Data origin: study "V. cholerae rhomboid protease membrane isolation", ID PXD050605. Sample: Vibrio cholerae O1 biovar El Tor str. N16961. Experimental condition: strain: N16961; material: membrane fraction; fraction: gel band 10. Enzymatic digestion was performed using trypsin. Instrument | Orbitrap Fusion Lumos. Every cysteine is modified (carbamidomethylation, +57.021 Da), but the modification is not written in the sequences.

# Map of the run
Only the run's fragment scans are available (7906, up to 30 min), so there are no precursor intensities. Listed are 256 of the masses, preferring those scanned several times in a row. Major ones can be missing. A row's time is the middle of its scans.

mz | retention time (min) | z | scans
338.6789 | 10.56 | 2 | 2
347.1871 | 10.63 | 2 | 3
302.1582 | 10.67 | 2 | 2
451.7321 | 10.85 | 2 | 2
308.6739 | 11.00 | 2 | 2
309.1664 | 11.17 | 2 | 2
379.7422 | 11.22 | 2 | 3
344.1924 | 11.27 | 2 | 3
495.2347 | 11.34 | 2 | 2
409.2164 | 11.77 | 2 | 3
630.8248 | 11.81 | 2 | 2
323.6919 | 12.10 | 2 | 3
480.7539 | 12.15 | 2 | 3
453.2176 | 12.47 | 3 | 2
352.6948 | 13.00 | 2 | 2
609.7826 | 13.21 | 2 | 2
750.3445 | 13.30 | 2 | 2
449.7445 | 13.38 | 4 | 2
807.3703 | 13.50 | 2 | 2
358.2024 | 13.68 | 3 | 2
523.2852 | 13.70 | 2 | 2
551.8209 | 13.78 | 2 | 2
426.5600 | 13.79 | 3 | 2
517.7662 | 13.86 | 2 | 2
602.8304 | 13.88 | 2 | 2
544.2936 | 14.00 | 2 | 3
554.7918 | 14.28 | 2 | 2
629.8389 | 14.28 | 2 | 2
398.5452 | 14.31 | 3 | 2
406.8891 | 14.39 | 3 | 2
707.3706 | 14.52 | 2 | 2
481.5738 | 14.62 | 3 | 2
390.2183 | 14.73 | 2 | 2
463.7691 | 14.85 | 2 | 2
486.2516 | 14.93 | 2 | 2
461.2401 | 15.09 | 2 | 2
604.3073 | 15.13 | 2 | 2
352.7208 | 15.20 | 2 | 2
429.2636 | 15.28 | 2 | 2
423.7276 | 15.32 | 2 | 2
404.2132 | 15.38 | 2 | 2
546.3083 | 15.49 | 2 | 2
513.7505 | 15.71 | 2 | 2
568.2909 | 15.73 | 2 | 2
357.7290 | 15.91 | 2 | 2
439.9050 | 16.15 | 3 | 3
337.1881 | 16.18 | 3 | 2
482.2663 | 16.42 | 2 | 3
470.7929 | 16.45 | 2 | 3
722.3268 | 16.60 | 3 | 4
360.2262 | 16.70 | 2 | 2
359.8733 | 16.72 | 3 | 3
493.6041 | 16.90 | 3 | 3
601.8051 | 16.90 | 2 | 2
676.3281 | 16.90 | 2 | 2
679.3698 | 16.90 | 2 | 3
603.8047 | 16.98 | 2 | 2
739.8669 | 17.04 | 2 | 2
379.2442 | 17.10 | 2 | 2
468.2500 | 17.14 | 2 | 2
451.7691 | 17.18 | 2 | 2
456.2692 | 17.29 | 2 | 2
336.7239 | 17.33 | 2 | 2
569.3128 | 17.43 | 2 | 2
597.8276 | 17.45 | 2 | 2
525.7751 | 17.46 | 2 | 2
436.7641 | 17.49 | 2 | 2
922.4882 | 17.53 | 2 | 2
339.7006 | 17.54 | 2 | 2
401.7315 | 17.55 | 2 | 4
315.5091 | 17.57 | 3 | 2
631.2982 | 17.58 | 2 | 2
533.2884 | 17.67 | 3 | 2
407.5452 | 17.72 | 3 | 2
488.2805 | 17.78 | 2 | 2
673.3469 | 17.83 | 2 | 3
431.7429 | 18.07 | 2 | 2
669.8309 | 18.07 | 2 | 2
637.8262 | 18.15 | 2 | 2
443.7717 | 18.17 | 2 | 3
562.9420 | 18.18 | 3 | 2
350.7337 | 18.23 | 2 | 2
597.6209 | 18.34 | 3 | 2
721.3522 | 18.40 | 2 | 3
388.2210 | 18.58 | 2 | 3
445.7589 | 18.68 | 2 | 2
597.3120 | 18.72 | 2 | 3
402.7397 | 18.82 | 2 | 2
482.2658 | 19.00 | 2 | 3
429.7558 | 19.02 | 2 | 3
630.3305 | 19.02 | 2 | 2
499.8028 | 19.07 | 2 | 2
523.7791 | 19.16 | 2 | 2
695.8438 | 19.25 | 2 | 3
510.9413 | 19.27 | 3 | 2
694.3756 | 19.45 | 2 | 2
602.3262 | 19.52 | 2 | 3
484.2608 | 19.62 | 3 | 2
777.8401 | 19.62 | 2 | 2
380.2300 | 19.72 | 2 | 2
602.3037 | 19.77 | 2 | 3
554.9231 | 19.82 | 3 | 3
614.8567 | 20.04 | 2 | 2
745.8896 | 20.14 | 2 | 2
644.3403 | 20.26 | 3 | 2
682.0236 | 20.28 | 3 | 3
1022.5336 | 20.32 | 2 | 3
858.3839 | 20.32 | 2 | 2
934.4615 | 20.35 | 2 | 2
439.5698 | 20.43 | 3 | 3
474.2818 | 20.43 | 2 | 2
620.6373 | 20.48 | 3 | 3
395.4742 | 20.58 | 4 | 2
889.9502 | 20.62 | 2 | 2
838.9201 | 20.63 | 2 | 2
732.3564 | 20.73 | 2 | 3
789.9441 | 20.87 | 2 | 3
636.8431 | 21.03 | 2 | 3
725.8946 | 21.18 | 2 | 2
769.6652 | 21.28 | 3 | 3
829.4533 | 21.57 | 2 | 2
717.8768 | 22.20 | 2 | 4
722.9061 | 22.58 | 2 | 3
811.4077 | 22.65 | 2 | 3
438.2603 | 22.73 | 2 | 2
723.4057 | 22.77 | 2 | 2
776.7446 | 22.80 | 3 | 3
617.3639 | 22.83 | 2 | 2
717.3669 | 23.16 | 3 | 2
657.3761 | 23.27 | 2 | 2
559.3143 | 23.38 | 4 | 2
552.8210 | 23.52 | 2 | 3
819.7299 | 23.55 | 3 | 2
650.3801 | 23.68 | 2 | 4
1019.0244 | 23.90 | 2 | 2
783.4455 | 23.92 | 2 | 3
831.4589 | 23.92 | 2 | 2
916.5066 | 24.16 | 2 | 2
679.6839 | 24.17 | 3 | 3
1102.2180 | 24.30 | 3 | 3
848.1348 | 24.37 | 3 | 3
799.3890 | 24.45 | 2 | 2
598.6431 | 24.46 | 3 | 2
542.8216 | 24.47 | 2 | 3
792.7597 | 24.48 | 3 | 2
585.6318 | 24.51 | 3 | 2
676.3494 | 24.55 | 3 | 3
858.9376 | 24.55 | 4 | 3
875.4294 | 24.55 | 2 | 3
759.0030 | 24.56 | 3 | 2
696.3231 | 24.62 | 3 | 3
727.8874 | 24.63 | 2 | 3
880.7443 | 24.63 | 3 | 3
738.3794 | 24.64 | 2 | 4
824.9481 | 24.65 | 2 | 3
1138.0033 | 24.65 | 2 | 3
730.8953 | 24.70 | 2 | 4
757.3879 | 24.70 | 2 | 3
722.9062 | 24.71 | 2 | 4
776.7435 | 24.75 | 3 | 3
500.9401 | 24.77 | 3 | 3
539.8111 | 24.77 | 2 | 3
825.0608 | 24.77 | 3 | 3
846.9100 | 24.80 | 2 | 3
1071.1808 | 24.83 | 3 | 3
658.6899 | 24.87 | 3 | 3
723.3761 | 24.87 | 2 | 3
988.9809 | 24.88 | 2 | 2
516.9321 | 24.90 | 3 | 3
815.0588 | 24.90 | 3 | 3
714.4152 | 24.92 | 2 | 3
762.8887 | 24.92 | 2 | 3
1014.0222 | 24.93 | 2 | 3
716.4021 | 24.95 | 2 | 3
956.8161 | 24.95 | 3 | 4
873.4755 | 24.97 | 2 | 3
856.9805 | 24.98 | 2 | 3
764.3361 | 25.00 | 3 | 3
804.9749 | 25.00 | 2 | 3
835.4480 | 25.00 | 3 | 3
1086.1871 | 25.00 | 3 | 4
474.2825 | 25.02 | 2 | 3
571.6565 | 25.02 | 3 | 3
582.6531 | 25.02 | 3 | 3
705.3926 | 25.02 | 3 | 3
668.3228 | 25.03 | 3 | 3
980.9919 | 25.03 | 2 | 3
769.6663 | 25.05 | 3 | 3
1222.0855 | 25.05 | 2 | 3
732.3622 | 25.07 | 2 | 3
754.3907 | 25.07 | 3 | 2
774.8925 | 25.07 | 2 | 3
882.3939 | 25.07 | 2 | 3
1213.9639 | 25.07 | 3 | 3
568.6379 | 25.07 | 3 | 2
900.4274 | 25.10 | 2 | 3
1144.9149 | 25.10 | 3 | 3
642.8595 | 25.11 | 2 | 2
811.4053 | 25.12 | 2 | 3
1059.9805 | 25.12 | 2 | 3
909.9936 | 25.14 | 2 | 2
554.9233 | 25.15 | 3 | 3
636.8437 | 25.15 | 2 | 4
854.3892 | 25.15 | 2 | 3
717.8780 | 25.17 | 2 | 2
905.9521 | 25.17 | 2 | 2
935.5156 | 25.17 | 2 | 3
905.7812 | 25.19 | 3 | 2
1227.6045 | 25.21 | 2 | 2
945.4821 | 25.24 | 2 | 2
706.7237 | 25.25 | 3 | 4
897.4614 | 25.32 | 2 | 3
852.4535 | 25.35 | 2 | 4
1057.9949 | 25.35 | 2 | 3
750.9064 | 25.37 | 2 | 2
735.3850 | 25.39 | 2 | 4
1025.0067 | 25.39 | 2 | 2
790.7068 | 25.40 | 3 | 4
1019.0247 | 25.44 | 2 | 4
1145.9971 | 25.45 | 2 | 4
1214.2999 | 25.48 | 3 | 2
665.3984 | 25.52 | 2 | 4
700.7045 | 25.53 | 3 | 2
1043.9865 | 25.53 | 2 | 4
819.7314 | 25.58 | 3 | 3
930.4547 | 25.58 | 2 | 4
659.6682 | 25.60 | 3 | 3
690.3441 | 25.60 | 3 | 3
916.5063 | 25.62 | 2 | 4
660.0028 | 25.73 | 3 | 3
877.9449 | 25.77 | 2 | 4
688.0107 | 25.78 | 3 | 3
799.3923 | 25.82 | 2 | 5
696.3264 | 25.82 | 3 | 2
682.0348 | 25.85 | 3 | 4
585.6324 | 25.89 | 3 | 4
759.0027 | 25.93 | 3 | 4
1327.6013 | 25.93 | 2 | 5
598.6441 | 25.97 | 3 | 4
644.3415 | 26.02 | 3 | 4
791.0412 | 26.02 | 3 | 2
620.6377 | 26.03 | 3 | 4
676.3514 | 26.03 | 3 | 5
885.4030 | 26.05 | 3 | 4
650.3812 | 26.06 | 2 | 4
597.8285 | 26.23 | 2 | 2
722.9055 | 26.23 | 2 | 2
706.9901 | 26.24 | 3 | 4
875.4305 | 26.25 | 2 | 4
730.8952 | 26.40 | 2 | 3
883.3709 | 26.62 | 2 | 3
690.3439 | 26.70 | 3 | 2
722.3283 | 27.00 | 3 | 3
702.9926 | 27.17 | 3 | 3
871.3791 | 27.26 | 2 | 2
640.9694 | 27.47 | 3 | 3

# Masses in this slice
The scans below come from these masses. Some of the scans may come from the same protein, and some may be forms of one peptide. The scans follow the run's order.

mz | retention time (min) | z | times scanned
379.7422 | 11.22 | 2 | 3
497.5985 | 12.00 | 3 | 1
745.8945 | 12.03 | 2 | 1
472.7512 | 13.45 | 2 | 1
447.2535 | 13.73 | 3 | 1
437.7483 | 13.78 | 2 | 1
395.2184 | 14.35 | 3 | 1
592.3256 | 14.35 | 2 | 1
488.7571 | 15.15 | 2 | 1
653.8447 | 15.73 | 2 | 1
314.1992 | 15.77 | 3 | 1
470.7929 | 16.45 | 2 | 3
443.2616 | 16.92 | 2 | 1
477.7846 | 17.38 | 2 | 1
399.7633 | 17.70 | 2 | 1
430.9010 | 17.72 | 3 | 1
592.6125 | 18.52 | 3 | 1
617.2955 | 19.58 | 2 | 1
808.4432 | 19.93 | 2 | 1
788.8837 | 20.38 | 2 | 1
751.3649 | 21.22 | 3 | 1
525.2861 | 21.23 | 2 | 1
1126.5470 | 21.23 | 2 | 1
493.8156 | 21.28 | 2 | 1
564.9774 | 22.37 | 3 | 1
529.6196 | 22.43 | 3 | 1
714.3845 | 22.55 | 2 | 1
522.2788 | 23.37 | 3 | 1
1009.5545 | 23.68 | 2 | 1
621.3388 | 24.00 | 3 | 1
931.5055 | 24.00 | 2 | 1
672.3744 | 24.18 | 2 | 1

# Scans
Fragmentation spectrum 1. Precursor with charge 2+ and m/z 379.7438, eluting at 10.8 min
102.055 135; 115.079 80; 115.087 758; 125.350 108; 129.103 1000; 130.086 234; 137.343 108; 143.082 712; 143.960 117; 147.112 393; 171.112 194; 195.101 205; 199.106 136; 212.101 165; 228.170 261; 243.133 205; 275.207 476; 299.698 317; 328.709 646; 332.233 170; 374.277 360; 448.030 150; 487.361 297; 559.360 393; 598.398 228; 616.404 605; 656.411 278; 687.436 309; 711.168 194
Top candidate: AAELVKK
Probability: 0.99
Other candidates: none close
Assignments:
- imm(E), 102.055
- a2, 115.087
- y1-H2O, 129.103
- y1-NH3, 130.086
- b2, 143.082
- y1, 147.112
- int VK, 228.170
- int EL, 243.133
- y2, 275.207
- y5-H2O 2+, 299.698
- y3, 374.277
- y4, 487.361
- y5-H2O, 598.398
- y5, 616.404
- y6, 687.436

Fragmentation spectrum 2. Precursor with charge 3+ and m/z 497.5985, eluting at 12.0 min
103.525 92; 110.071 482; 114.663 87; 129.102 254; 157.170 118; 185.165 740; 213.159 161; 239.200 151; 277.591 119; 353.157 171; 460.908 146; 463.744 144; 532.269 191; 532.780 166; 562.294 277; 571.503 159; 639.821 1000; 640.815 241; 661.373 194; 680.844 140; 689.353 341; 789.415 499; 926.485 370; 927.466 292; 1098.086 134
Top candidate: IVSQHHGAVSVSNR
Probability: 0.99
Other candidates: none close
Assignments:
- imm(H), 110.071
- a2, 185.165
- b2, 213.159
- int SQH, 353.157
- y9 2+, 463.744
- y10 2+, 532.269
- y5, 562.294
- y12 2+, 639.821
- y6, 661.373
- y13-NH3 2+, 680.844
- y13 2+, 689.353
- y8, 789.415
- y9, 926.485

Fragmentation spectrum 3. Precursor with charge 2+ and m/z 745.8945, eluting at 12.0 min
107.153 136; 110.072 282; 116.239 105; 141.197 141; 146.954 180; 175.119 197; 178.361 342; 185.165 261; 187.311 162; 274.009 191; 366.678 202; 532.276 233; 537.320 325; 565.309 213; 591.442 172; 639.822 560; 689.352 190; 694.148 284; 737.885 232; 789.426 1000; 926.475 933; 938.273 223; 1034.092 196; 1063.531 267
Same neutral mass as scan 2, at another charge and at about the same time. Recurring here: scan 2's y8, y9, y10 2+, y12 2+ and y13 2+.
Top candidate: IVSQHHGAVSVSNR
Probability: 0.90
Other candidates: none close
Assignments:
- imm(H), 110.072
- y1, 175.119
- a2, 185.165
- y10 2+, 532.276
- b5, 565.309
- y12 2+, 639.822
- y13 2+, 689.352
- y8, 789.426
- y9, 926.475
- y10, 1063.531

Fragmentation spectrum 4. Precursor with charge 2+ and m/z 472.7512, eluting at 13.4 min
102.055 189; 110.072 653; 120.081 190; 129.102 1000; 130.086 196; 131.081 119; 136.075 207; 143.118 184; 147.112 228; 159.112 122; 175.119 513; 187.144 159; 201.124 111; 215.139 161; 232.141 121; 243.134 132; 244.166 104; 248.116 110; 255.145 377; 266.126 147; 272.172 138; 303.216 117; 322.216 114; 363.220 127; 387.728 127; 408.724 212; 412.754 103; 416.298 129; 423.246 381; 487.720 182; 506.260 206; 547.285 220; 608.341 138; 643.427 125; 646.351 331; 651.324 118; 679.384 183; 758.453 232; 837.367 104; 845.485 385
Top candidate: GAHASINFK
Probability: 0.95
Other candidates: none close
Assignments:
- imm(H), 110.072
- imm(F), 120.081
- y1-H2O, 129.102
- y1-NH3, 130.086
- y1, 147.112
- b3-H2O, 248.116
- b3, 266.126
- y7 2+, 408.724
- y5, 608.341
- b7, 651.324
- y6, 679.384

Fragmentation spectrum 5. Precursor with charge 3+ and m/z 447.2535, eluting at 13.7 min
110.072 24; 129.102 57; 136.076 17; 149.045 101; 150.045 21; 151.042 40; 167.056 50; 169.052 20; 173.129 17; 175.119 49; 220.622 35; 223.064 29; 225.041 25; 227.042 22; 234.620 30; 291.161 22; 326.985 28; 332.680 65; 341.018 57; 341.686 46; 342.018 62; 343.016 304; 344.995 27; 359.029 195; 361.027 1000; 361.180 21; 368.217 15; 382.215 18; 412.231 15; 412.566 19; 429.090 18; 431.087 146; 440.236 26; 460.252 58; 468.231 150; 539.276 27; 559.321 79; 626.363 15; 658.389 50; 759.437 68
Top candidate: RSSHITVVVADR
Probability: 0.99
Other candidates: none close
Assignments:
- imm(H), 110.072
- y1, 175.119
- b4 2+, 234.620
- b5 2+, 291.161
- b6-H2O 2+, 332.680
- b6 2+, 341.686
- y3, 361.180
- b7-H2O 2+, 382.215
- a4, 440.236
- y4, 460.252
- b4, 468.231
- y5, 559.321
- y6, 658.389
- y7, 759.437

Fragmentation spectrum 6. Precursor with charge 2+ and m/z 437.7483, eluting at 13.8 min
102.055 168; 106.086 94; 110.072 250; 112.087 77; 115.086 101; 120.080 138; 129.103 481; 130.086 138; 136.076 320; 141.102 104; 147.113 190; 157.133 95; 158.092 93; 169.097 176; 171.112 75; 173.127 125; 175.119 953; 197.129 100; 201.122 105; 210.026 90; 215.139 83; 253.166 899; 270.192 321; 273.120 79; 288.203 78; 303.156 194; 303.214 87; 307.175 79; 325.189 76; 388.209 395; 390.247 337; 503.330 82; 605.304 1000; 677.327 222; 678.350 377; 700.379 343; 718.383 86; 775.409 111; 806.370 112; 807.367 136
Top candidate: LRPAFDR
Probability: 0.35
Other candidates: none close
Assignments:
- imm(R-NH3), 112.087
- imm(F), 120.080
- int PA-CO, 141.102
- y1-NH3, 158.092
- int PA, 169.097
- y1, 175.119
- b2-NH3, 253.166
- b2, 270.192
- y2-NH3, 273.120
- y5 2+, 303.156
- y5, 605.304
- b6, 700.379

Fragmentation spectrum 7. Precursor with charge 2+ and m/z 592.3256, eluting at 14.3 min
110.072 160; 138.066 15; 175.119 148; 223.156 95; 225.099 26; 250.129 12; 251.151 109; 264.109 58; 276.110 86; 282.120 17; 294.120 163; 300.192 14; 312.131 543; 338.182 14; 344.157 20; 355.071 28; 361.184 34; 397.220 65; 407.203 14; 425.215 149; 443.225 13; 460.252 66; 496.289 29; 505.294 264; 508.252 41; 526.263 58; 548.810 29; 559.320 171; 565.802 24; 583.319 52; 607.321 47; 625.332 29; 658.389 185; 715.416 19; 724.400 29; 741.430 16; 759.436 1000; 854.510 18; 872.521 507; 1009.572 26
Relative to scan 5, this peptide measures about 156.10 Da lighter. Recurring here: scan 5's y1, y3, y4, y5, y6 and y7. Shifted by that mass: scan 5's b4 to 312.131 (b3 here).
Top candidate: SSHITVVVADR
Probability: 0.99
Other candidates: none close
Assignments:
- imm(H), 110.072
- y1, 175.119
- int HI-CO, 223.156
- int SH, 225.099
- int HI, 251.151
- b3-H2O, 294.120
- int TVV, 300.192
- b3, 312.131
- int SHI, 338.182
- y3-NH3, 344.157
- y3, 361.184
- a4, 397.220
- b4-H2O, 407.203
- b4, 425.215
- y4-NH3, 443.225
- y4, 460.252
- y9-H2O 2+, 496.289
- y9 2+, 505.294
- b5-H2O, 508.252
- b5, 526.263
- y10 2+, 548.810
- y5, 559.320
- precursor-H2O 2+, 583.319
- b6-H2O, 607.321
- b6, 625.332
- y6, 658.389
- b7, 724.400
- y7-H2O, 741.430
- y7, 759.436
- y8-H2O, 854.510
- y8, 872.521
- y9, 1009.572

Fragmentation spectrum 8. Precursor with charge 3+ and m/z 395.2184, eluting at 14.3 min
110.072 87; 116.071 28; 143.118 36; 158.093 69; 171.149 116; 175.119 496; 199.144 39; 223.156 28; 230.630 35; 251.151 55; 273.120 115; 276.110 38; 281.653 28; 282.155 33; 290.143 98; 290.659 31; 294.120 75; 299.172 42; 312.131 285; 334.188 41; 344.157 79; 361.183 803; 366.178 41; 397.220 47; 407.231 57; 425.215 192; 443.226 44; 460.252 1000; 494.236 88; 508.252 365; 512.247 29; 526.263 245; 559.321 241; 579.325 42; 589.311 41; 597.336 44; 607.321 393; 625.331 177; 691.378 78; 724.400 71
Same neutral mass as scan 7, in a different charge state and at about the same time. Shared peaks include scan 7's b4, b5, b6, b7, y1, y3, y4 and y5.
Top candidate: SSHITVVVADR
Probability: 0.99
Other candidates: none close
Assignments:
- imm(H), 110.072
- y1-NH3, 158.093
- int VV-CO, 171.149
- y1, 175.119
- int VV, 199.144
- int HI-CO, 223.156
- y4 2+, 230.630
- int HI, 251.151
- y2-NH3, 273.120
- y2, 290.143
- b3-H2O, 294.120
- b3, 312.131
- y3-NH3, 344.157
- y3, 361.183
- a4, 397.220
- b4, 425.215
- y4-NH3, 443.226
- y4, 460.252
- b5-H2O, 508.252
- b5, 526.263
- y5, 559.321
- a6, 597.336
- b6-H2O, 607.321
- b6, 625.331
- b7, 724.400

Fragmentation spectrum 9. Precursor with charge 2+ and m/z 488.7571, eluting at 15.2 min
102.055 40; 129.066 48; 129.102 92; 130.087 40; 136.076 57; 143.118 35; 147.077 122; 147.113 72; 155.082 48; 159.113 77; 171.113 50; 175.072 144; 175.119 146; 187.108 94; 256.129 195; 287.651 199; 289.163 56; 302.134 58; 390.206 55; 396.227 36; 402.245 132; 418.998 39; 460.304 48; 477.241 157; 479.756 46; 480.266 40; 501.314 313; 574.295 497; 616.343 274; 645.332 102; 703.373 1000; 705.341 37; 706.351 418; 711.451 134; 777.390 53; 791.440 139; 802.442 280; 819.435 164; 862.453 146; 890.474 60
Top candidate: SSVSDVINR
Probability: 0.99
Other candidates: none close
Assignments:
- a2, 147.077
- int SV-CO, 159.113
- b2, 175.072
- y1, 175.119
- int SV, 187.108
- b3-H2O, 256.129
- y2, 289.163
- int VSD, 302.134
- y3, 402.245
- precursor-H2O 2+, 479.756
- y4, 501.314
- y5, 616.343
- y6, 703.373
- y7, 802.442

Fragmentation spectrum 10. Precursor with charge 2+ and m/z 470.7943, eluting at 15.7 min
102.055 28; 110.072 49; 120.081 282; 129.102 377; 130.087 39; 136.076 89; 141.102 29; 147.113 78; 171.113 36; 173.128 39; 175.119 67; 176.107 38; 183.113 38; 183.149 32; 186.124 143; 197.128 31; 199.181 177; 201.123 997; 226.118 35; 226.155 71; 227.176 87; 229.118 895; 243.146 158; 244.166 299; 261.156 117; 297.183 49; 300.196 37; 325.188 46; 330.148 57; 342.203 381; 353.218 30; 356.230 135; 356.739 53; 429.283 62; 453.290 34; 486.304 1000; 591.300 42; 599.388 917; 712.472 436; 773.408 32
Top candidate: DLLLGGKPK
Probability: 0.99
Other candidates: none close
Assignments:
- y1-H2O, 129.102
- y1-NH3, 130.087
- y1, 147.113
- int LG, 171.113
- int GK, 186.124
- int LL-CO, 199.181
- a2, 201.123
- y2-H2O, 226.155
- int LL, 227.176
- b2, 229.118
- int GGK, 243.146
- y2, 244.166
- y6 2+, 300.196
- b3, 342.203
- int LGGK, 356.230
- y7 2+, 356.739
- y4, 429.283
- y5, 486.304
- y6, 599.388
- y7, 712.472

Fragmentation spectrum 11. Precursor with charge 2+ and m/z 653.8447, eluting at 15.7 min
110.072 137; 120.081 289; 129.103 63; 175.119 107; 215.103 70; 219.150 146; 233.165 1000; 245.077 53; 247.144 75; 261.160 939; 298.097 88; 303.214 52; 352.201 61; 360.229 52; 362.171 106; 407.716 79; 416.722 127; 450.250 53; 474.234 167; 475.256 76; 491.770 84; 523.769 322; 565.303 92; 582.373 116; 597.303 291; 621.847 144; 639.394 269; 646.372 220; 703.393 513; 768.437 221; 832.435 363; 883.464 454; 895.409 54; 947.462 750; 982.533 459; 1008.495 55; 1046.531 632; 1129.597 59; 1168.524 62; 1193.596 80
Top candidate: IFVDEGPVM[+15.9949]KR
Probability: 0.99
Other candidates: none close
Assignments:
- imm(F), 120.081
- y1, 175.119
- int VD, 215.103
- int FV-CO, 219.150
- a2, 233.165
- int DE, 245.077
- int FV, 247.144
- b2, 261.160
- y2, 303.214
- y6 2+, 352.201
- b3, 360.229
- int FVD, 362.171
- y7-H2O 2+, 407.716
- y7 2+, 416.722
- y3, 450.250
- y8 2+, 474.234
- b4, 475.256
- y9-CH4SO 2+, 491.770
- y9 2+, 523.769
- y10-CH4SO 2+, 565.303
- y5-CH4SO, 582.373
- y10 2+, 597.303
- precursor-CH4SO 2+, 621.847
- y6-CH4SO, 639.394
- y5, 646.372
- y6, 703.393
- y7-CH4SO, 768.437
- y7, 832.435
- y8-CH4SO, 883.464
- y8, 947.462
- y9-CH4SO, 982.533
- y9, 1046.531
- y10-CH4SO, 1129.597
- y10, 1193.596

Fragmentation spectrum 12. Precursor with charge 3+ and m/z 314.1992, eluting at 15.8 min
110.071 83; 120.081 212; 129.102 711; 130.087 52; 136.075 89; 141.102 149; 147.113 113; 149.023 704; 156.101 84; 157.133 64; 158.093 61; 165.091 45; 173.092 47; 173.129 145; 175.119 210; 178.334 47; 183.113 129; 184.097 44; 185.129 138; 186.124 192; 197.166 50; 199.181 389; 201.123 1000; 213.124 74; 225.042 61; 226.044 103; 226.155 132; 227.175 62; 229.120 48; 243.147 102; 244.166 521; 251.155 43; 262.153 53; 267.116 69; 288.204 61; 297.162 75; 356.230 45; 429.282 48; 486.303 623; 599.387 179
The same neutral mass as scan 10, at another charge and at about the same time. Shared peaks include scan 10's b2, y1, y2, y4, y5 and y6.
Top candidate: DLLLGGKPK
Probability: 0.99
Other candidates: none close
Assignments:
- y1-H2O, 129.102
- y1-NH3, 130.087
- y1, 147.113
- a2, 201.123
- y2-H2O, 226.155
- b2, 229.120
- int GGK, 243.147
- y2, 244.166
- int LGGK, 356.230
- y4, 429.282
- y5, 486.303
- y6, 599.387

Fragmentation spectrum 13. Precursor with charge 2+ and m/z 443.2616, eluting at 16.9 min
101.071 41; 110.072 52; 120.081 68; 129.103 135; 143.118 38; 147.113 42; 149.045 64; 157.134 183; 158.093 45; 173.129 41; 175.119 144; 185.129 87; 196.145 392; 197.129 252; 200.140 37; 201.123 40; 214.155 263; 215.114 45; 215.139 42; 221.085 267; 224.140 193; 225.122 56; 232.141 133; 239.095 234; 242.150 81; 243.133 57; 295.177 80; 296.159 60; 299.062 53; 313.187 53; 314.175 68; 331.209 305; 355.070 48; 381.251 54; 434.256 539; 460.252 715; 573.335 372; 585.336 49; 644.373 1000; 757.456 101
Top candidate: QLAIEVGR
Probability: 0.99
Other candidates: none close
Assignments:
- a1, 101.071
- int LA-CO, 157.134
- y1-NH3, 158.093
- y1, 175.119
- int LA, 185.129
- a2, 214.155
- y2-NH3, 215.114
- int IE-CO, 215.139
- b2-H2O, 224.140
- b2-NH3, 225.122
- y2, 232.141
- b2, 242.150
- int IE, 243.133
- b3-H2O, 295.177
- b3-NH3, 296.159
- b3, 313.187
- y6-NH3 2+, 314.175
- y3, 331.209
- precursor-H2O 2+, 434.256
- y4, 460.252
- y5, 573.335
- y6, 644.373
- y7, 757.456

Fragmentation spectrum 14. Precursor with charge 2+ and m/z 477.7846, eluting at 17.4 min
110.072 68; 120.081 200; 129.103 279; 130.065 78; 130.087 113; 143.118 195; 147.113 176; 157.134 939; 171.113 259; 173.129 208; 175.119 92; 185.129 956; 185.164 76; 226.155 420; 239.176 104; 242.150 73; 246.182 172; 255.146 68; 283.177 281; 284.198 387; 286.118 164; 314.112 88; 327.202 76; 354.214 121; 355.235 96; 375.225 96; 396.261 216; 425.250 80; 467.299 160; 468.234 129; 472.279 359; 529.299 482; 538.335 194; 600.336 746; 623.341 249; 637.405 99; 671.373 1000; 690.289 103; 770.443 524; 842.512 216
Top candidate: ALVAAGPKLD
Probability: 0.99
Other candidates: none close
Assignments:
- int VA-CO, 143.118
- a2, 157.134
- int VA, 171.113
- b2, 185.129
- int PK, 226.155
- int VAA, 242.150
- int GPK, 283.177
- b3, 284.198
- int AGPK, 354.214
- b4, 355.235
- y3, 375.225
- int GPKL, 396.261
- y4, 472.279
- y5, 529.299
- y6, 600.336
- y7, 671.373
- y8, 770.443

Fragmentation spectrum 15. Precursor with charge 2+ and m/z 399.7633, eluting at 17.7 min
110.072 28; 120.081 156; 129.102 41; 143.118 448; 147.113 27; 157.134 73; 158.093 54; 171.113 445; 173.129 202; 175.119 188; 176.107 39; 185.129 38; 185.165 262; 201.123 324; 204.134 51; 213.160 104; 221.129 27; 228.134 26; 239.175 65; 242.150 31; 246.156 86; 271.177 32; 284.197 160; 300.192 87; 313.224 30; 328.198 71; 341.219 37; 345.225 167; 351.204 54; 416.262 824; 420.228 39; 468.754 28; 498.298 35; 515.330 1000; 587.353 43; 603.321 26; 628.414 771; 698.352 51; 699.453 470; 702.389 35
Top candidate: VAIVAGLR
Probability: 0.99
Other candidates: none close
Assignments:
- a2, 143.118
- int AI-CO, 157.134
- y1-NH3, 158.093
- b2, 171.113
- y1, 175.119
- int AI, 185.129
- int IV-CO, 185.165
- int IV, 213.160
- int VAG, 228.134
- int AGL, 242.150
- y2-NH3, 271.177
- b3, 284.197
- y3-NH3, 328.198
- int IVAG, 341.219
- y3, 345.225
- y4, 416.262
- y5, 515.330
- y6, 628.414
- y7, 699.453

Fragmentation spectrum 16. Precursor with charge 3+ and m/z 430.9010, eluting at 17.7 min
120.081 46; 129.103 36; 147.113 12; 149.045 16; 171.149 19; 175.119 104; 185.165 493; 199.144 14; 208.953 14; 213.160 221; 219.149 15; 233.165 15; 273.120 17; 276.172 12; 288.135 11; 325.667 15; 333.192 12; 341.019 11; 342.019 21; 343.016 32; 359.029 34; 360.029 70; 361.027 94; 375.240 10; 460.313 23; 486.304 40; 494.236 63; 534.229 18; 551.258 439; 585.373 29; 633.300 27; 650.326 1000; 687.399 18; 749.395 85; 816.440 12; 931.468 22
Against scan 11, the neutral mass is about 15.99 Da lighter. Recurring here: that scan's y1. Shifted by that mass: that scan's y6 to 687.399, y7 to 816.440, y8 to 931.468.
Top candidate: IFVDEGPVMKR
Probability: 0.85
Other candidates: none close
Assignments:
- imm(F), 120.081
- y1, 175.119
- a2, 233.165
- y6, 687.399
- y7, 816.440
- y8, 931.468
Probably mixed in: LVVGGFDR, 2+, precursor 431.74. Ions: b2 213.160, y4 494.236, y5 551.258, y6 650.326, y7 749.395

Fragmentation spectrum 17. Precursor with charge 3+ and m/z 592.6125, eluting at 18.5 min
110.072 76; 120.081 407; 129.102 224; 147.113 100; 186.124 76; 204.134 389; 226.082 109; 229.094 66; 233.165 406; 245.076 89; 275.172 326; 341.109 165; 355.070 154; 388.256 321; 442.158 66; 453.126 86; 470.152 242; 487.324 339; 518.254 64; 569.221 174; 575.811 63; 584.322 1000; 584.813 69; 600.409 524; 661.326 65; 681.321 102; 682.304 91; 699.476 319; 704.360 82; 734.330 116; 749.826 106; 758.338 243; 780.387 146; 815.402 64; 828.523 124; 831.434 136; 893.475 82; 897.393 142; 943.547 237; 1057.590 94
Top candidate: FINNFDKYTDNAEGK
Probability: 0.90
Other candidates: none close
Assignments:
- imm(F), 120.081
- y1-H2O, 129.102
- y1, 147.113
- y2-H2O, 186.124
- y2, 204.134
- a2, 233.165
- y5, 518.254
- y7, 734.330
- y13-NH3 2+, 749.826
- y13 2+, 758.338
- y8, 897.393
Probably mixed in: QNDEVIVLAGK, 2+, precursor 593.32. Ions: y3 275.172, y4 388.256, y5 487.324, y6 600.409, y7 699.476, y8 828.523, y9 943.547, y10 1057.590

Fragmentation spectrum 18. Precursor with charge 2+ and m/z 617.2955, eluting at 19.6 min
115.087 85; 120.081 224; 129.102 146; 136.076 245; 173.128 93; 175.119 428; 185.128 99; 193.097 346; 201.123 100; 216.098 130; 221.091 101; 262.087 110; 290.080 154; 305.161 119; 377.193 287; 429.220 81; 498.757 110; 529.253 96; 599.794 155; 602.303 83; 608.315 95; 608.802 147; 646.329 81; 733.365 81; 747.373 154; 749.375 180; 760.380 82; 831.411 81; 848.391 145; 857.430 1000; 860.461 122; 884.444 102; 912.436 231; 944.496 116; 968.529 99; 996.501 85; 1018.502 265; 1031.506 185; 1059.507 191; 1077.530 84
Top candidate: SQGLDDLVCAR
Probability: 0.90
Other candidates: none close
Assignments:
- y1, 175.119
- b2, 216.098
- y6, 733.365
- y7, 848.391
- y9, 1018.502
Probably mixed in: GYRPQFYFR, 2+, precursor 617.31. Ions: b2 221.091, b3 377.193, b5 602.303, b6 749.375, y5 760.380, y6 857.430, b7 912.436, b8 1059.507

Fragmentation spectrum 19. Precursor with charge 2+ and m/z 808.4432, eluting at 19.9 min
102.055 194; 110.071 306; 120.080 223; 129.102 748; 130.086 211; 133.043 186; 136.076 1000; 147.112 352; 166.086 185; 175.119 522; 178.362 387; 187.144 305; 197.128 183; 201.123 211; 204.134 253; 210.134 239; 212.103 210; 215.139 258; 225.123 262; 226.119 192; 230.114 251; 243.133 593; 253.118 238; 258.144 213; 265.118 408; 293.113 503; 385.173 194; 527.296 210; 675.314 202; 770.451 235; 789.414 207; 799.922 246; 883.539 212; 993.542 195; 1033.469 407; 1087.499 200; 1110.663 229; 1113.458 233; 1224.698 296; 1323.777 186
Top candidate: YEVNNLLRPQIEK
Probability: 0.99
Other candidates: none close
Assignments:
- imm(E), 102.055
- y1-H2O, 129.102
- y1-NH3, 130.086
- imm(Y), 136.076
- y1, 147.112
- y2-H2O, 258.144
- a2, 265.118
- b2, 293.113
- y6, 770.451
- precursor-NH3 2+, 799.922
- y7, 883.539
- y9, 1110.663
- y10, 1224.698
- y11, 1323.777

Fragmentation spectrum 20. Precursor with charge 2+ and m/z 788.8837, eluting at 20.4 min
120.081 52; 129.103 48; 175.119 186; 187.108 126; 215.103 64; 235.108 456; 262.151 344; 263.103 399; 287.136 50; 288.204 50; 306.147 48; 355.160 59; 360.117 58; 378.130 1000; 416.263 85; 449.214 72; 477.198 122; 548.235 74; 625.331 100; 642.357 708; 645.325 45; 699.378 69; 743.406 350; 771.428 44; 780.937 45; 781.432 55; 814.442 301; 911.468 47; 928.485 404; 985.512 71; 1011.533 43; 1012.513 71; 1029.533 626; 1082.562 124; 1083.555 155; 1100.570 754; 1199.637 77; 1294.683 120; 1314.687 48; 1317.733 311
Top candidate: DFDVATNATPEQLR
Probability: 0.99
Other candidates: none close
Assignments:
- imm(F), 120.081
- y1, 175.119
- int DV-CO, 187.108
- int DV, 215.103
- a2, 235.108
- b2, 263.103
- int ATN, 287.136
- y2, 288.204
- int PEQ, 355.160
- b3-H2O, 360.117
- b3, 378.130
- y3, 416.263
- b4, 477.198
- b5, 548.235
- y5-NH3, 625.331
- y5, 642.357
- y6, 743.406
- y7, 814.442
- y8, 928.485
- y9-NH3, 1012.513
- y9, 1029.533
- y10-H2O, 1082.562
- y10, 1100.570
- y11, 1199.637

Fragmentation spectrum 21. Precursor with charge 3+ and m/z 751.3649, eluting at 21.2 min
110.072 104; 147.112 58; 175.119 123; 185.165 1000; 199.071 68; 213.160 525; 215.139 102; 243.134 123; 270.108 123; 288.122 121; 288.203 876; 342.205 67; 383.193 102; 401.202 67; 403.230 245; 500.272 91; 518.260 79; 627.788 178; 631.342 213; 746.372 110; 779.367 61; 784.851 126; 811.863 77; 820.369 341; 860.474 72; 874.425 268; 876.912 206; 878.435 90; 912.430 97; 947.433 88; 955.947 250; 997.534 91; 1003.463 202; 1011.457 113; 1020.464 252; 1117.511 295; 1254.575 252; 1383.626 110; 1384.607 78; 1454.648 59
Top candidate: VLESAIANAEHNEGADIDDLR
Probability: 0.99
Other candidates: none close
Assignments:
- imm(H), 110.072
- y1, 175.119
- a2, 185.165
- b2, 213.160
- int LE-CO, 215.139
- int LE, 243.134
- int ESA-H2O, 270.108
- int ESA, 288.122
- y2, 288.203
- b3, 342.205
- int LESA, 401.202
- y3, 403.230
- b5, 500.272
- y4, 518.260
- y11 2+, 627.788
- y5, 631.342
- y6, 746.372
- y14 2+, 784.851
- y15-NH3 2+, 811.863
- y15 2+, 820.369
- y8, 874.425
- y16 2+, 876.912
- y17 2+, 912.430
- y18-NH3 2+, 947.433
- y18 2+, 955.947
- y9, 1003.463
- y19-H2O 2+, 1011.457
- y19 2+, 1020.464
- y10, 1117.511
- y11, 1254.575
- y12, 1383.626
- y13, 1454.648

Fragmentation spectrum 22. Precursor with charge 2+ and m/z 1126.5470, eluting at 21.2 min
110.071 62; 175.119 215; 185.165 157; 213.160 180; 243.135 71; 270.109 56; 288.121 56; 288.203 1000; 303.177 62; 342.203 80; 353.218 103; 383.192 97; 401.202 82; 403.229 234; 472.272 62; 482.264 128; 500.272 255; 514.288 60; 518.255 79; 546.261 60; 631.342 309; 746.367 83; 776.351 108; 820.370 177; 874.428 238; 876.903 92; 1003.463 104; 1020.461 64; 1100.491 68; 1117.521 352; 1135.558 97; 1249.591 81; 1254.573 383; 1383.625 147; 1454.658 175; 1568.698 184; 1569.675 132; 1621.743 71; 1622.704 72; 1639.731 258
Same neutral mass as scan 21, at another charge and at about the same time. Shared peaks include that scan's y9, y10, y11, y12, y13, y15 2+, y16 2+ and y19 2+.
Top candidate: VLESAIANAEHNEGADIDDLR
Probability: 0.99
Other candidates: none close
Assignments:
- imm(H), 110.071
- y1, 175.119
- a2, 185.165
- b2, 213.160
- int LE, 243.135
- int ESA-H2O, 270.109
- int ESA, 288.121
- y2, 288.203
- b3, 342.203
- int LESA, 401.202
- y3, 403.229
- b5-H2O, 482.264
- b5, 500.272
- y4, 518.255
- y5, 631.342
- y6, 746.367
- y15 2+, 820.370
- y8, 874.428
- y16 2+, 876.903
- y9, 1003.463
- y19 2+, 1020.461
- y10-NH3, 1100.491
- y10, 1117.521
- y11, 1254.573
- y12, 1383.625
- y13, 1454.658
- y14, 1568.698
- b16, 1621.743
- y15-NH3, 1622.704
- y15, 1639.731

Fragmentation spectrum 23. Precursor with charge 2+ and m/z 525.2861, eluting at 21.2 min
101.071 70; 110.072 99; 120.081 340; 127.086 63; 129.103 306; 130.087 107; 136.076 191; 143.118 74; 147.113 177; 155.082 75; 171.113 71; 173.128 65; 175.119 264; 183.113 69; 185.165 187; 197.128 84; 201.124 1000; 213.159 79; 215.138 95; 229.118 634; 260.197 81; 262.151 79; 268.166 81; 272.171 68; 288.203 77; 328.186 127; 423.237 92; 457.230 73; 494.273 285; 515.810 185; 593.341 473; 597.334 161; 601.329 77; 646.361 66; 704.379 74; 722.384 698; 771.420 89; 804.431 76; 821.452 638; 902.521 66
Top candidate: DIVEVATFR
Probability: 0.99
Other candidates: none close
Assignments:
- imm(F), 120.081
- int VA-CO, 143.118
- int VA, 171.113
- y1, 175.119
- int IV-CO, 185.165
- a2, 201.124
- int IV, 213.159
- b2, 229.118
- b3, 328.186
- y3, 423.237
- b4, 457.230
- y4, 494.273
- y5, 593.341
- y6-H2O, 704.379
- y6, 722.384
- y7-NH3, 804.431
- y7, 821.452

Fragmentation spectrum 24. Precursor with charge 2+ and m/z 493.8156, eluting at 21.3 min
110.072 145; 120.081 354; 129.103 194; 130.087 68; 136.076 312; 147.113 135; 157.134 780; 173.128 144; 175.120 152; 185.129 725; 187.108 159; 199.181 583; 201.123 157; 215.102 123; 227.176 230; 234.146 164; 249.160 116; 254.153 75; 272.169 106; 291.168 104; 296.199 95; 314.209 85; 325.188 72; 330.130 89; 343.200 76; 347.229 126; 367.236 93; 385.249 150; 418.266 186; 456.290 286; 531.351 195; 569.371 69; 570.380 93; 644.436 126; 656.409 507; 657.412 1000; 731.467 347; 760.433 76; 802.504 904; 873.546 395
Top candidate: LAASLLALSK
Probability: 0.99
Other candidates: none close
Assignments:
- y1-H2O, 129.103
- y1-NH3, 130.087
- y1, 147.113
- a2, 157.134
- int SL-CO, 173.128
- b2, 185.129
- int LL-CO, 199.181
- int SL, 201.123
- int LL, 227.176
- y2, 234.146
- y6-NH3 2+, 314.209
- b4-H2O, 325.188
- b4, 343.200
- y3, 347.229
- int ASLL, 385.249
- y4, 418.266
- b5, 456.290
- y5, 531.351
- b6, 569.371
- y6, 644.436
- y7, 731.467
- y8, 802.504
- y9, 873.546

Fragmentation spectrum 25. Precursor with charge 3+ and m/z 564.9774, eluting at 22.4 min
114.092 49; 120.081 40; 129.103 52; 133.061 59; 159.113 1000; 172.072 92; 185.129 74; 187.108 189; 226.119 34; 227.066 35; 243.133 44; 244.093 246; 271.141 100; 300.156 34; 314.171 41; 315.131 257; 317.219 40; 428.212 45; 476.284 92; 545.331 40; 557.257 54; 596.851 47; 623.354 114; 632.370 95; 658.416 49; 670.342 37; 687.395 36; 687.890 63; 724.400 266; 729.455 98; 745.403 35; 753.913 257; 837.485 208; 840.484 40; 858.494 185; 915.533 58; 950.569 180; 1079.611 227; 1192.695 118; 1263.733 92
Top candidate: SVDQALELLTFSNKK
Probability: 0.99
Other candidates: none close
Assignments:
- imm(F), 120.081
- y1-H2O, 129.103
- a2, 159.113
- int AL, 185.129
- b2, 187.108
- int LE, 243.133
- int DQ, 244.093
- int ALE, 314.171
- int DQA, 315.131
- int DQAL, 428.212
- y4, 476.284
- y10 2+, 596.851
- y5, 623.354
- y11 2+, 632.370
- y12-H2O 2+, 687.395
- y12-NH3 2+, 687.890
- y6, 724.400
- y13-NH3 2+, 745.403
- y13 2+, 753.913
- y7, 837.485
- y8, 950.569
- y9, 1079.611
- y10, 1192.695
- y11, 1263.733

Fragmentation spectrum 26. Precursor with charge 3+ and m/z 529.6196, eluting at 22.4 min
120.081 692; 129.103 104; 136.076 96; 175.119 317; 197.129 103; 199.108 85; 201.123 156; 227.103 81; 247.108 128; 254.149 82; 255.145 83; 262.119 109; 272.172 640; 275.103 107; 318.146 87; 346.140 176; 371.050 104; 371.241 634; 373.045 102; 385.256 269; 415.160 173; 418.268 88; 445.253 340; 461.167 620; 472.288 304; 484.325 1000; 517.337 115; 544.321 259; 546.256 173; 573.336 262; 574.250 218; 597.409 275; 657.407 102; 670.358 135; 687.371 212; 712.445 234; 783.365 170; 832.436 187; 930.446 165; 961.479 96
Top candidate: LHGAGFEAFLVGGGVR
Probability: 0.90
Other candidates: none close
Assignments:
- imm(F), 120.081
- y1, 175.119
- y5, 445.253
- y6, 544.321
- y7, 657.407
- b9, 930.446

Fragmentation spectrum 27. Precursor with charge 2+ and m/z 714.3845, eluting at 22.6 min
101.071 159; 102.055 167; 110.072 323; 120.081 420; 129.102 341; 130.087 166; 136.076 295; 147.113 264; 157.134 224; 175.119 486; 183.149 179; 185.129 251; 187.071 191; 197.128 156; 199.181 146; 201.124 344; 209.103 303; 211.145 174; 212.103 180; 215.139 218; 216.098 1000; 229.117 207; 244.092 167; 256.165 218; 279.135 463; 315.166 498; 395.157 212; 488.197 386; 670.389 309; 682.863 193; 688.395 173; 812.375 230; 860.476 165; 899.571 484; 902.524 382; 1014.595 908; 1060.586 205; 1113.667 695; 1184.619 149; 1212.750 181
Top candidate: EPEGLTLVLEAEK
Probability: 0.90
Other candidates: none close
Assignments:
- a1, 102.055
- y1-H2O, 129.102
- y1-NH3, 130.087
- y1, 147.113
- b4-H2O, 395.157
- y6-H2O, 670.389
- y6, 688.395
- y8, 902.524
- y11-NH3, 1184.619

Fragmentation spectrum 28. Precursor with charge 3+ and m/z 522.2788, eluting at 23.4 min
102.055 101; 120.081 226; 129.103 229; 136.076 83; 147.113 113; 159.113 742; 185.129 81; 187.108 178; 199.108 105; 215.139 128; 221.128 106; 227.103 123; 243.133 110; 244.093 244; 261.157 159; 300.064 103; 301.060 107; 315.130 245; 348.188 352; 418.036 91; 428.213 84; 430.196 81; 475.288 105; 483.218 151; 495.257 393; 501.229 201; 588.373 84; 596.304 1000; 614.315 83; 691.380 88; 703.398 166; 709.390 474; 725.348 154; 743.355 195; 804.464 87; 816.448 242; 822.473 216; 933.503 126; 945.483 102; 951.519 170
Compared with scan 25, this peptide measures about 128.10 Da lighter. Shared peaks include that scan's b2. Moved by the same mass: scan 25's y4 to 348.188 (y3 here), y5 to 495.257 (y4 here), y6 to 596.304 (y5 here), y7 to 709.390 (y6 here), y8 to 822.473 (y7 here).
Top candidate: SVDQALELLTFSNK
Probability: 0.99
Other candidates: none close
Assignments:
- imm(E), 102.055
- imm(F), 120.081
- y1-H2O, 129.103
- y1, 147.113
- a2, 159.113
- int AL, 185.129
- b2, 187.108
- int LT, 215.139
- int LE, 243.133
- int DQ, 244.093
- y2, 261.157
- int DQA, 315.130
- y3, 348.188
- int DQAL, 428.213
- b4, 430.196
- b5-H2O, 483.218
- y4, 495.257
- b5, 501.229
- y5, 596.304
- b6, 614.315
- y6-H2O, 691.380
- y6, 709.390
- b7-H2O, 725.348
- b7, 743.355
- y7-H2O, 804.464
- y7, 822.473
- y8-H2O, 933.503
- y8, 951.519

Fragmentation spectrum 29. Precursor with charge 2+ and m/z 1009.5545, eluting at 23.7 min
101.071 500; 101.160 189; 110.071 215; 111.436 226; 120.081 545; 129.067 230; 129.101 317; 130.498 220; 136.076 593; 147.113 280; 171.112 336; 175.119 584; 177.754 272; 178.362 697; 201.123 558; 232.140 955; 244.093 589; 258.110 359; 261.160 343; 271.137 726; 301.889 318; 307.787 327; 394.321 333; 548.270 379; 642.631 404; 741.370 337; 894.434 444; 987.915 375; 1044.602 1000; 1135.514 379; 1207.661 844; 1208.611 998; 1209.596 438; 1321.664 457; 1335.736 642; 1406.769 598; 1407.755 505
Top candidate: AAQIDLAQYGITGVTELVR
Probability: 0.90
Other candidates: none close
Assignments:
- imm(Q), 101.071
- imm(Y), 136.076
- y1, 175.119
- b3, 271.137
- y10, 1044.602
- y11, 1207.661
- y12, 1335.736
- y13, 1406.769

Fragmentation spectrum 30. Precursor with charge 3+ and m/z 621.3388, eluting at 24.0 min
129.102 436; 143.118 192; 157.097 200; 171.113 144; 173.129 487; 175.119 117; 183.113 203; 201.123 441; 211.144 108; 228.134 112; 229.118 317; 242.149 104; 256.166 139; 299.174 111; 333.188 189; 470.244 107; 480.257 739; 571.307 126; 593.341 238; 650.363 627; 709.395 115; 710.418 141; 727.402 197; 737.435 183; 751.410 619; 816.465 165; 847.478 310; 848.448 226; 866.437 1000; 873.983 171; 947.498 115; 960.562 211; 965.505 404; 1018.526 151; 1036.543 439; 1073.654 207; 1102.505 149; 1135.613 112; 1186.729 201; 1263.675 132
Top candidate: GVVTELGAVAVDTGIFTGR
Probability: 0.99
Other candidates: none close
Assignments:
- a2, 129.102
- int LG-CO, 143.118
- b2, 157.097
- int LG, 171.113
- int VT-CO, 173.129
- y1, 175.119
- int VT-H2O, 183.113
- int VT, 201.123
- int GAV, 228.134
- int LGA, 242.149
- b3, 256.166
- int GAVA, 299.174
- y3, 333.188
- y4, 480.257
- y5, 593.341
- y6, 650.363
- b8-H2O, 709.395
- b8, 727.402
- y7, 751.410
- y8, 866.437
- y9-H2O, 947.498
- y9, 965.505
- y10-H2O, 1018.526
- y10, 1036.543
- y11, 1135.613
- y13, 1263.675
Probably mixed in: IDSAGMVLLIHLIEHAK, 3+, precursor 620.69. Ions: b2 229.118, y6 710.418, y7 847.478, y8 960.562, y9 1073.654, y10 1186.729

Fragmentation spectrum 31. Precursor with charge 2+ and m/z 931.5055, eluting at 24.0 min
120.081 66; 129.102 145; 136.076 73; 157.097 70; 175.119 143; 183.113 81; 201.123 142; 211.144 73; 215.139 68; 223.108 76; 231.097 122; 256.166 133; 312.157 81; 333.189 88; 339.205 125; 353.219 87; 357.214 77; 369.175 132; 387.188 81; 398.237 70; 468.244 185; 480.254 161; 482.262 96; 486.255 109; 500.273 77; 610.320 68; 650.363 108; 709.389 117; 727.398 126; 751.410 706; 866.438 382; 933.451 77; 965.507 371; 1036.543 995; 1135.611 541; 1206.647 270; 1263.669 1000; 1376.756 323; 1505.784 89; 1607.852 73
The same neutral mass as scan 30, at another charge and at about the same time. The peaks in common include that scan's y4, y6, y7, y8, y9, y10, y11 and y13.
Top candidate: GVVTELGAVAVDTGIFTGR
Probability: 0.99
Other candidates: none close
Assignments:
- imm(F), 120.081
- a2, 129.102
- b2, 157.097
- y1, 175.119
- int VT-H2O, 183.113
- int VT, 201.123
- int TE, 231.097
- b3, 256.166
- y3, 333.189
- b4-H2O, 339.205
- b4, 357.214
- int AVDT, 387.188
- b5-H2O, 468.244
- y4, 480.254
- b5, 486.255
- y6, 650.363
- b8-H2O, 709.389
- b8, 727.398
- y7, 751.410
- y8, 866.438
- y9, 965.507
- y10, 1036.543
- y11, 1135.611
- y12, 1206.647
- y13, 1263.669
- y14, 1376.756
- y15, 1505.784

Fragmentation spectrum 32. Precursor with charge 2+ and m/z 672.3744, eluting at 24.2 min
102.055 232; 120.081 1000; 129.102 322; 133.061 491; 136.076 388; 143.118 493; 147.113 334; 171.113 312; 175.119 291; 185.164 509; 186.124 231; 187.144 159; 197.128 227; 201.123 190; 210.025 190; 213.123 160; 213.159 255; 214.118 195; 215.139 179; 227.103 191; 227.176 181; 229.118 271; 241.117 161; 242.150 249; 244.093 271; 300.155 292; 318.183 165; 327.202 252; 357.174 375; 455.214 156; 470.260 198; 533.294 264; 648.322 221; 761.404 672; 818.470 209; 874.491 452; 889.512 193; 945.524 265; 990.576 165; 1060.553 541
Top candidate: GIIDAILDGSIEK
Probability: 0.99
Other candidates: none close
Assignments:
- imm(E), 102.055
- y1-H2O, 129.102
- a2, 143.118
- y1, 147.113
- b2, 171.113
- int IDA, 300.155
- b5, 470.260
- y5, 533.294
- y6, 648.322
- y7, 761.404
- y8, 874.491
- y9, 945.524
- y10, 1060.553

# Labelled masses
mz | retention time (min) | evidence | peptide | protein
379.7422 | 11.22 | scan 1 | AAELVKK | rplV
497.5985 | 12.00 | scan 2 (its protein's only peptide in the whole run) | IVSQHHGAVSVSNR | Sensor histidine kinase EnvZ (Q9KNL9) (rests on one peptide)
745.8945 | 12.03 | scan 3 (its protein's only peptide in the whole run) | IVSQHHGAVSVSNR | Sensor histidine kinase EnvZ (Q9KNL9) (rests on one peptide)
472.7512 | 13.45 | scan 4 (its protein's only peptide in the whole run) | GAHASINFK | VC_A0539 (or a close relative) (rests on one peptide)
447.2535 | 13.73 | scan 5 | RSSHITVVVADR | rplV
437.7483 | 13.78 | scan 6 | LRPAFDR (only a guess) | fadI, if the peptide is right
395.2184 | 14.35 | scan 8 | SSHITVVVADR | rplV
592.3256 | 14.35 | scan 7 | SSHITVVVADR | rplV
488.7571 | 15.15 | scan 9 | SSVSDVINR | pfkA
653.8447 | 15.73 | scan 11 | IFVDEGPVM[+15.9949]KR | rplV
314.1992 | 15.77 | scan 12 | DLLLGGKPK | pcnB
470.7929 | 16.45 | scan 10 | DLLLGGKPK | pcnB
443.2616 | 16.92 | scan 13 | QLAIEVGR | pyrG
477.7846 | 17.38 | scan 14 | ALVAAGPKLD | pckA
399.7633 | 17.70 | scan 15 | VAIVAGLR | fadI
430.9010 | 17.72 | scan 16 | IFVDEGPVMKR | rplV
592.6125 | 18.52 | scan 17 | FINNFDKYTDNAEGK | pckA
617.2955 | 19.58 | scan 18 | SQGLDDLVCAR | pyrG
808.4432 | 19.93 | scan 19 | YEVNNLLRPQIEK | pyrG
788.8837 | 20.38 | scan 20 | DFDVATNATPEQLR | pcnB
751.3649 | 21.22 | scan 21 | VLESAIANAEHNEGADIDDLR | rplV
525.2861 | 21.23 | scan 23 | DIVEVATFR | pcnB
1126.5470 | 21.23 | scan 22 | VLESAIANAEHNEGADIDDLR | rplV
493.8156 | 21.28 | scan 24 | LAASLLALSK | fadI
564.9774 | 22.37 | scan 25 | SVDQALELLTFSNKK | rplV
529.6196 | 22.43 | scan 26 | LHGAGFEAFLVGGGVR | pcnB
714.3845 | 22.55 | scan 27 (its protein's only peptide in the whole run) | EPEGLTLVLEAEK | Uncharacterized protein (Q9KTT6) (rests on one peptide)
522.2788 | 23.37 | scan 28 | SVDQALELLTFSNK | rplV
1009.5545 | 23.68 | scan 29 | AAQIDLAQYGITGVTELVR | pckA
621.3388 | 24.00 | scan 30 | GVVTELGAVAVDTGIFTGR | pckA
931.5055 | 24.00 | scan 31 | GVVTELGAVAVDTGIFTGR | pckA
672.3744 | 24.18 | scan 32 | GIIDAILDGSIEK | pckA

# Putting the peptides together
- Scans 1, 5, 7, 8, 11, 16, 21, 22, 25 and 28: 7 peptides of Large ribosomal subunit protein uL22 (rplV, Q9KNY9). These scans cover residues 28-70, 74-84 and 99-110 of its 110 residues.
- Scans 10, 12, 20, 23 and 26: 4 peptides of Poly(A) polymerase I (pcnB, Q9KUC8). These scans cover residues 45-83 and 106-114 of its 457 residues.
- Scans 13, 18 and 19: 3 peptides of CTP synthase (pyrG, Q9KPC4). These scans cover residues 159-166, 253-263 and 471-483 of its 545 residues.
- Scans 14, 17, 29, 30, 31 and 32: 5 peptides of Phosphoenolpyruvate carboxykinase (ATP) (pckA, Q9KNK0). These scans cover residues 9-27, 49-67, 458-470 and 518-542 of its 542 residues.
- Scans 15 and 24: 2 peptides of 3-ketoacyl-CoA thiolase (fadI, Q9KT59). These scans cover residues 14-21 and 139-148 of its 435 residues. Scan 6 may belong here too.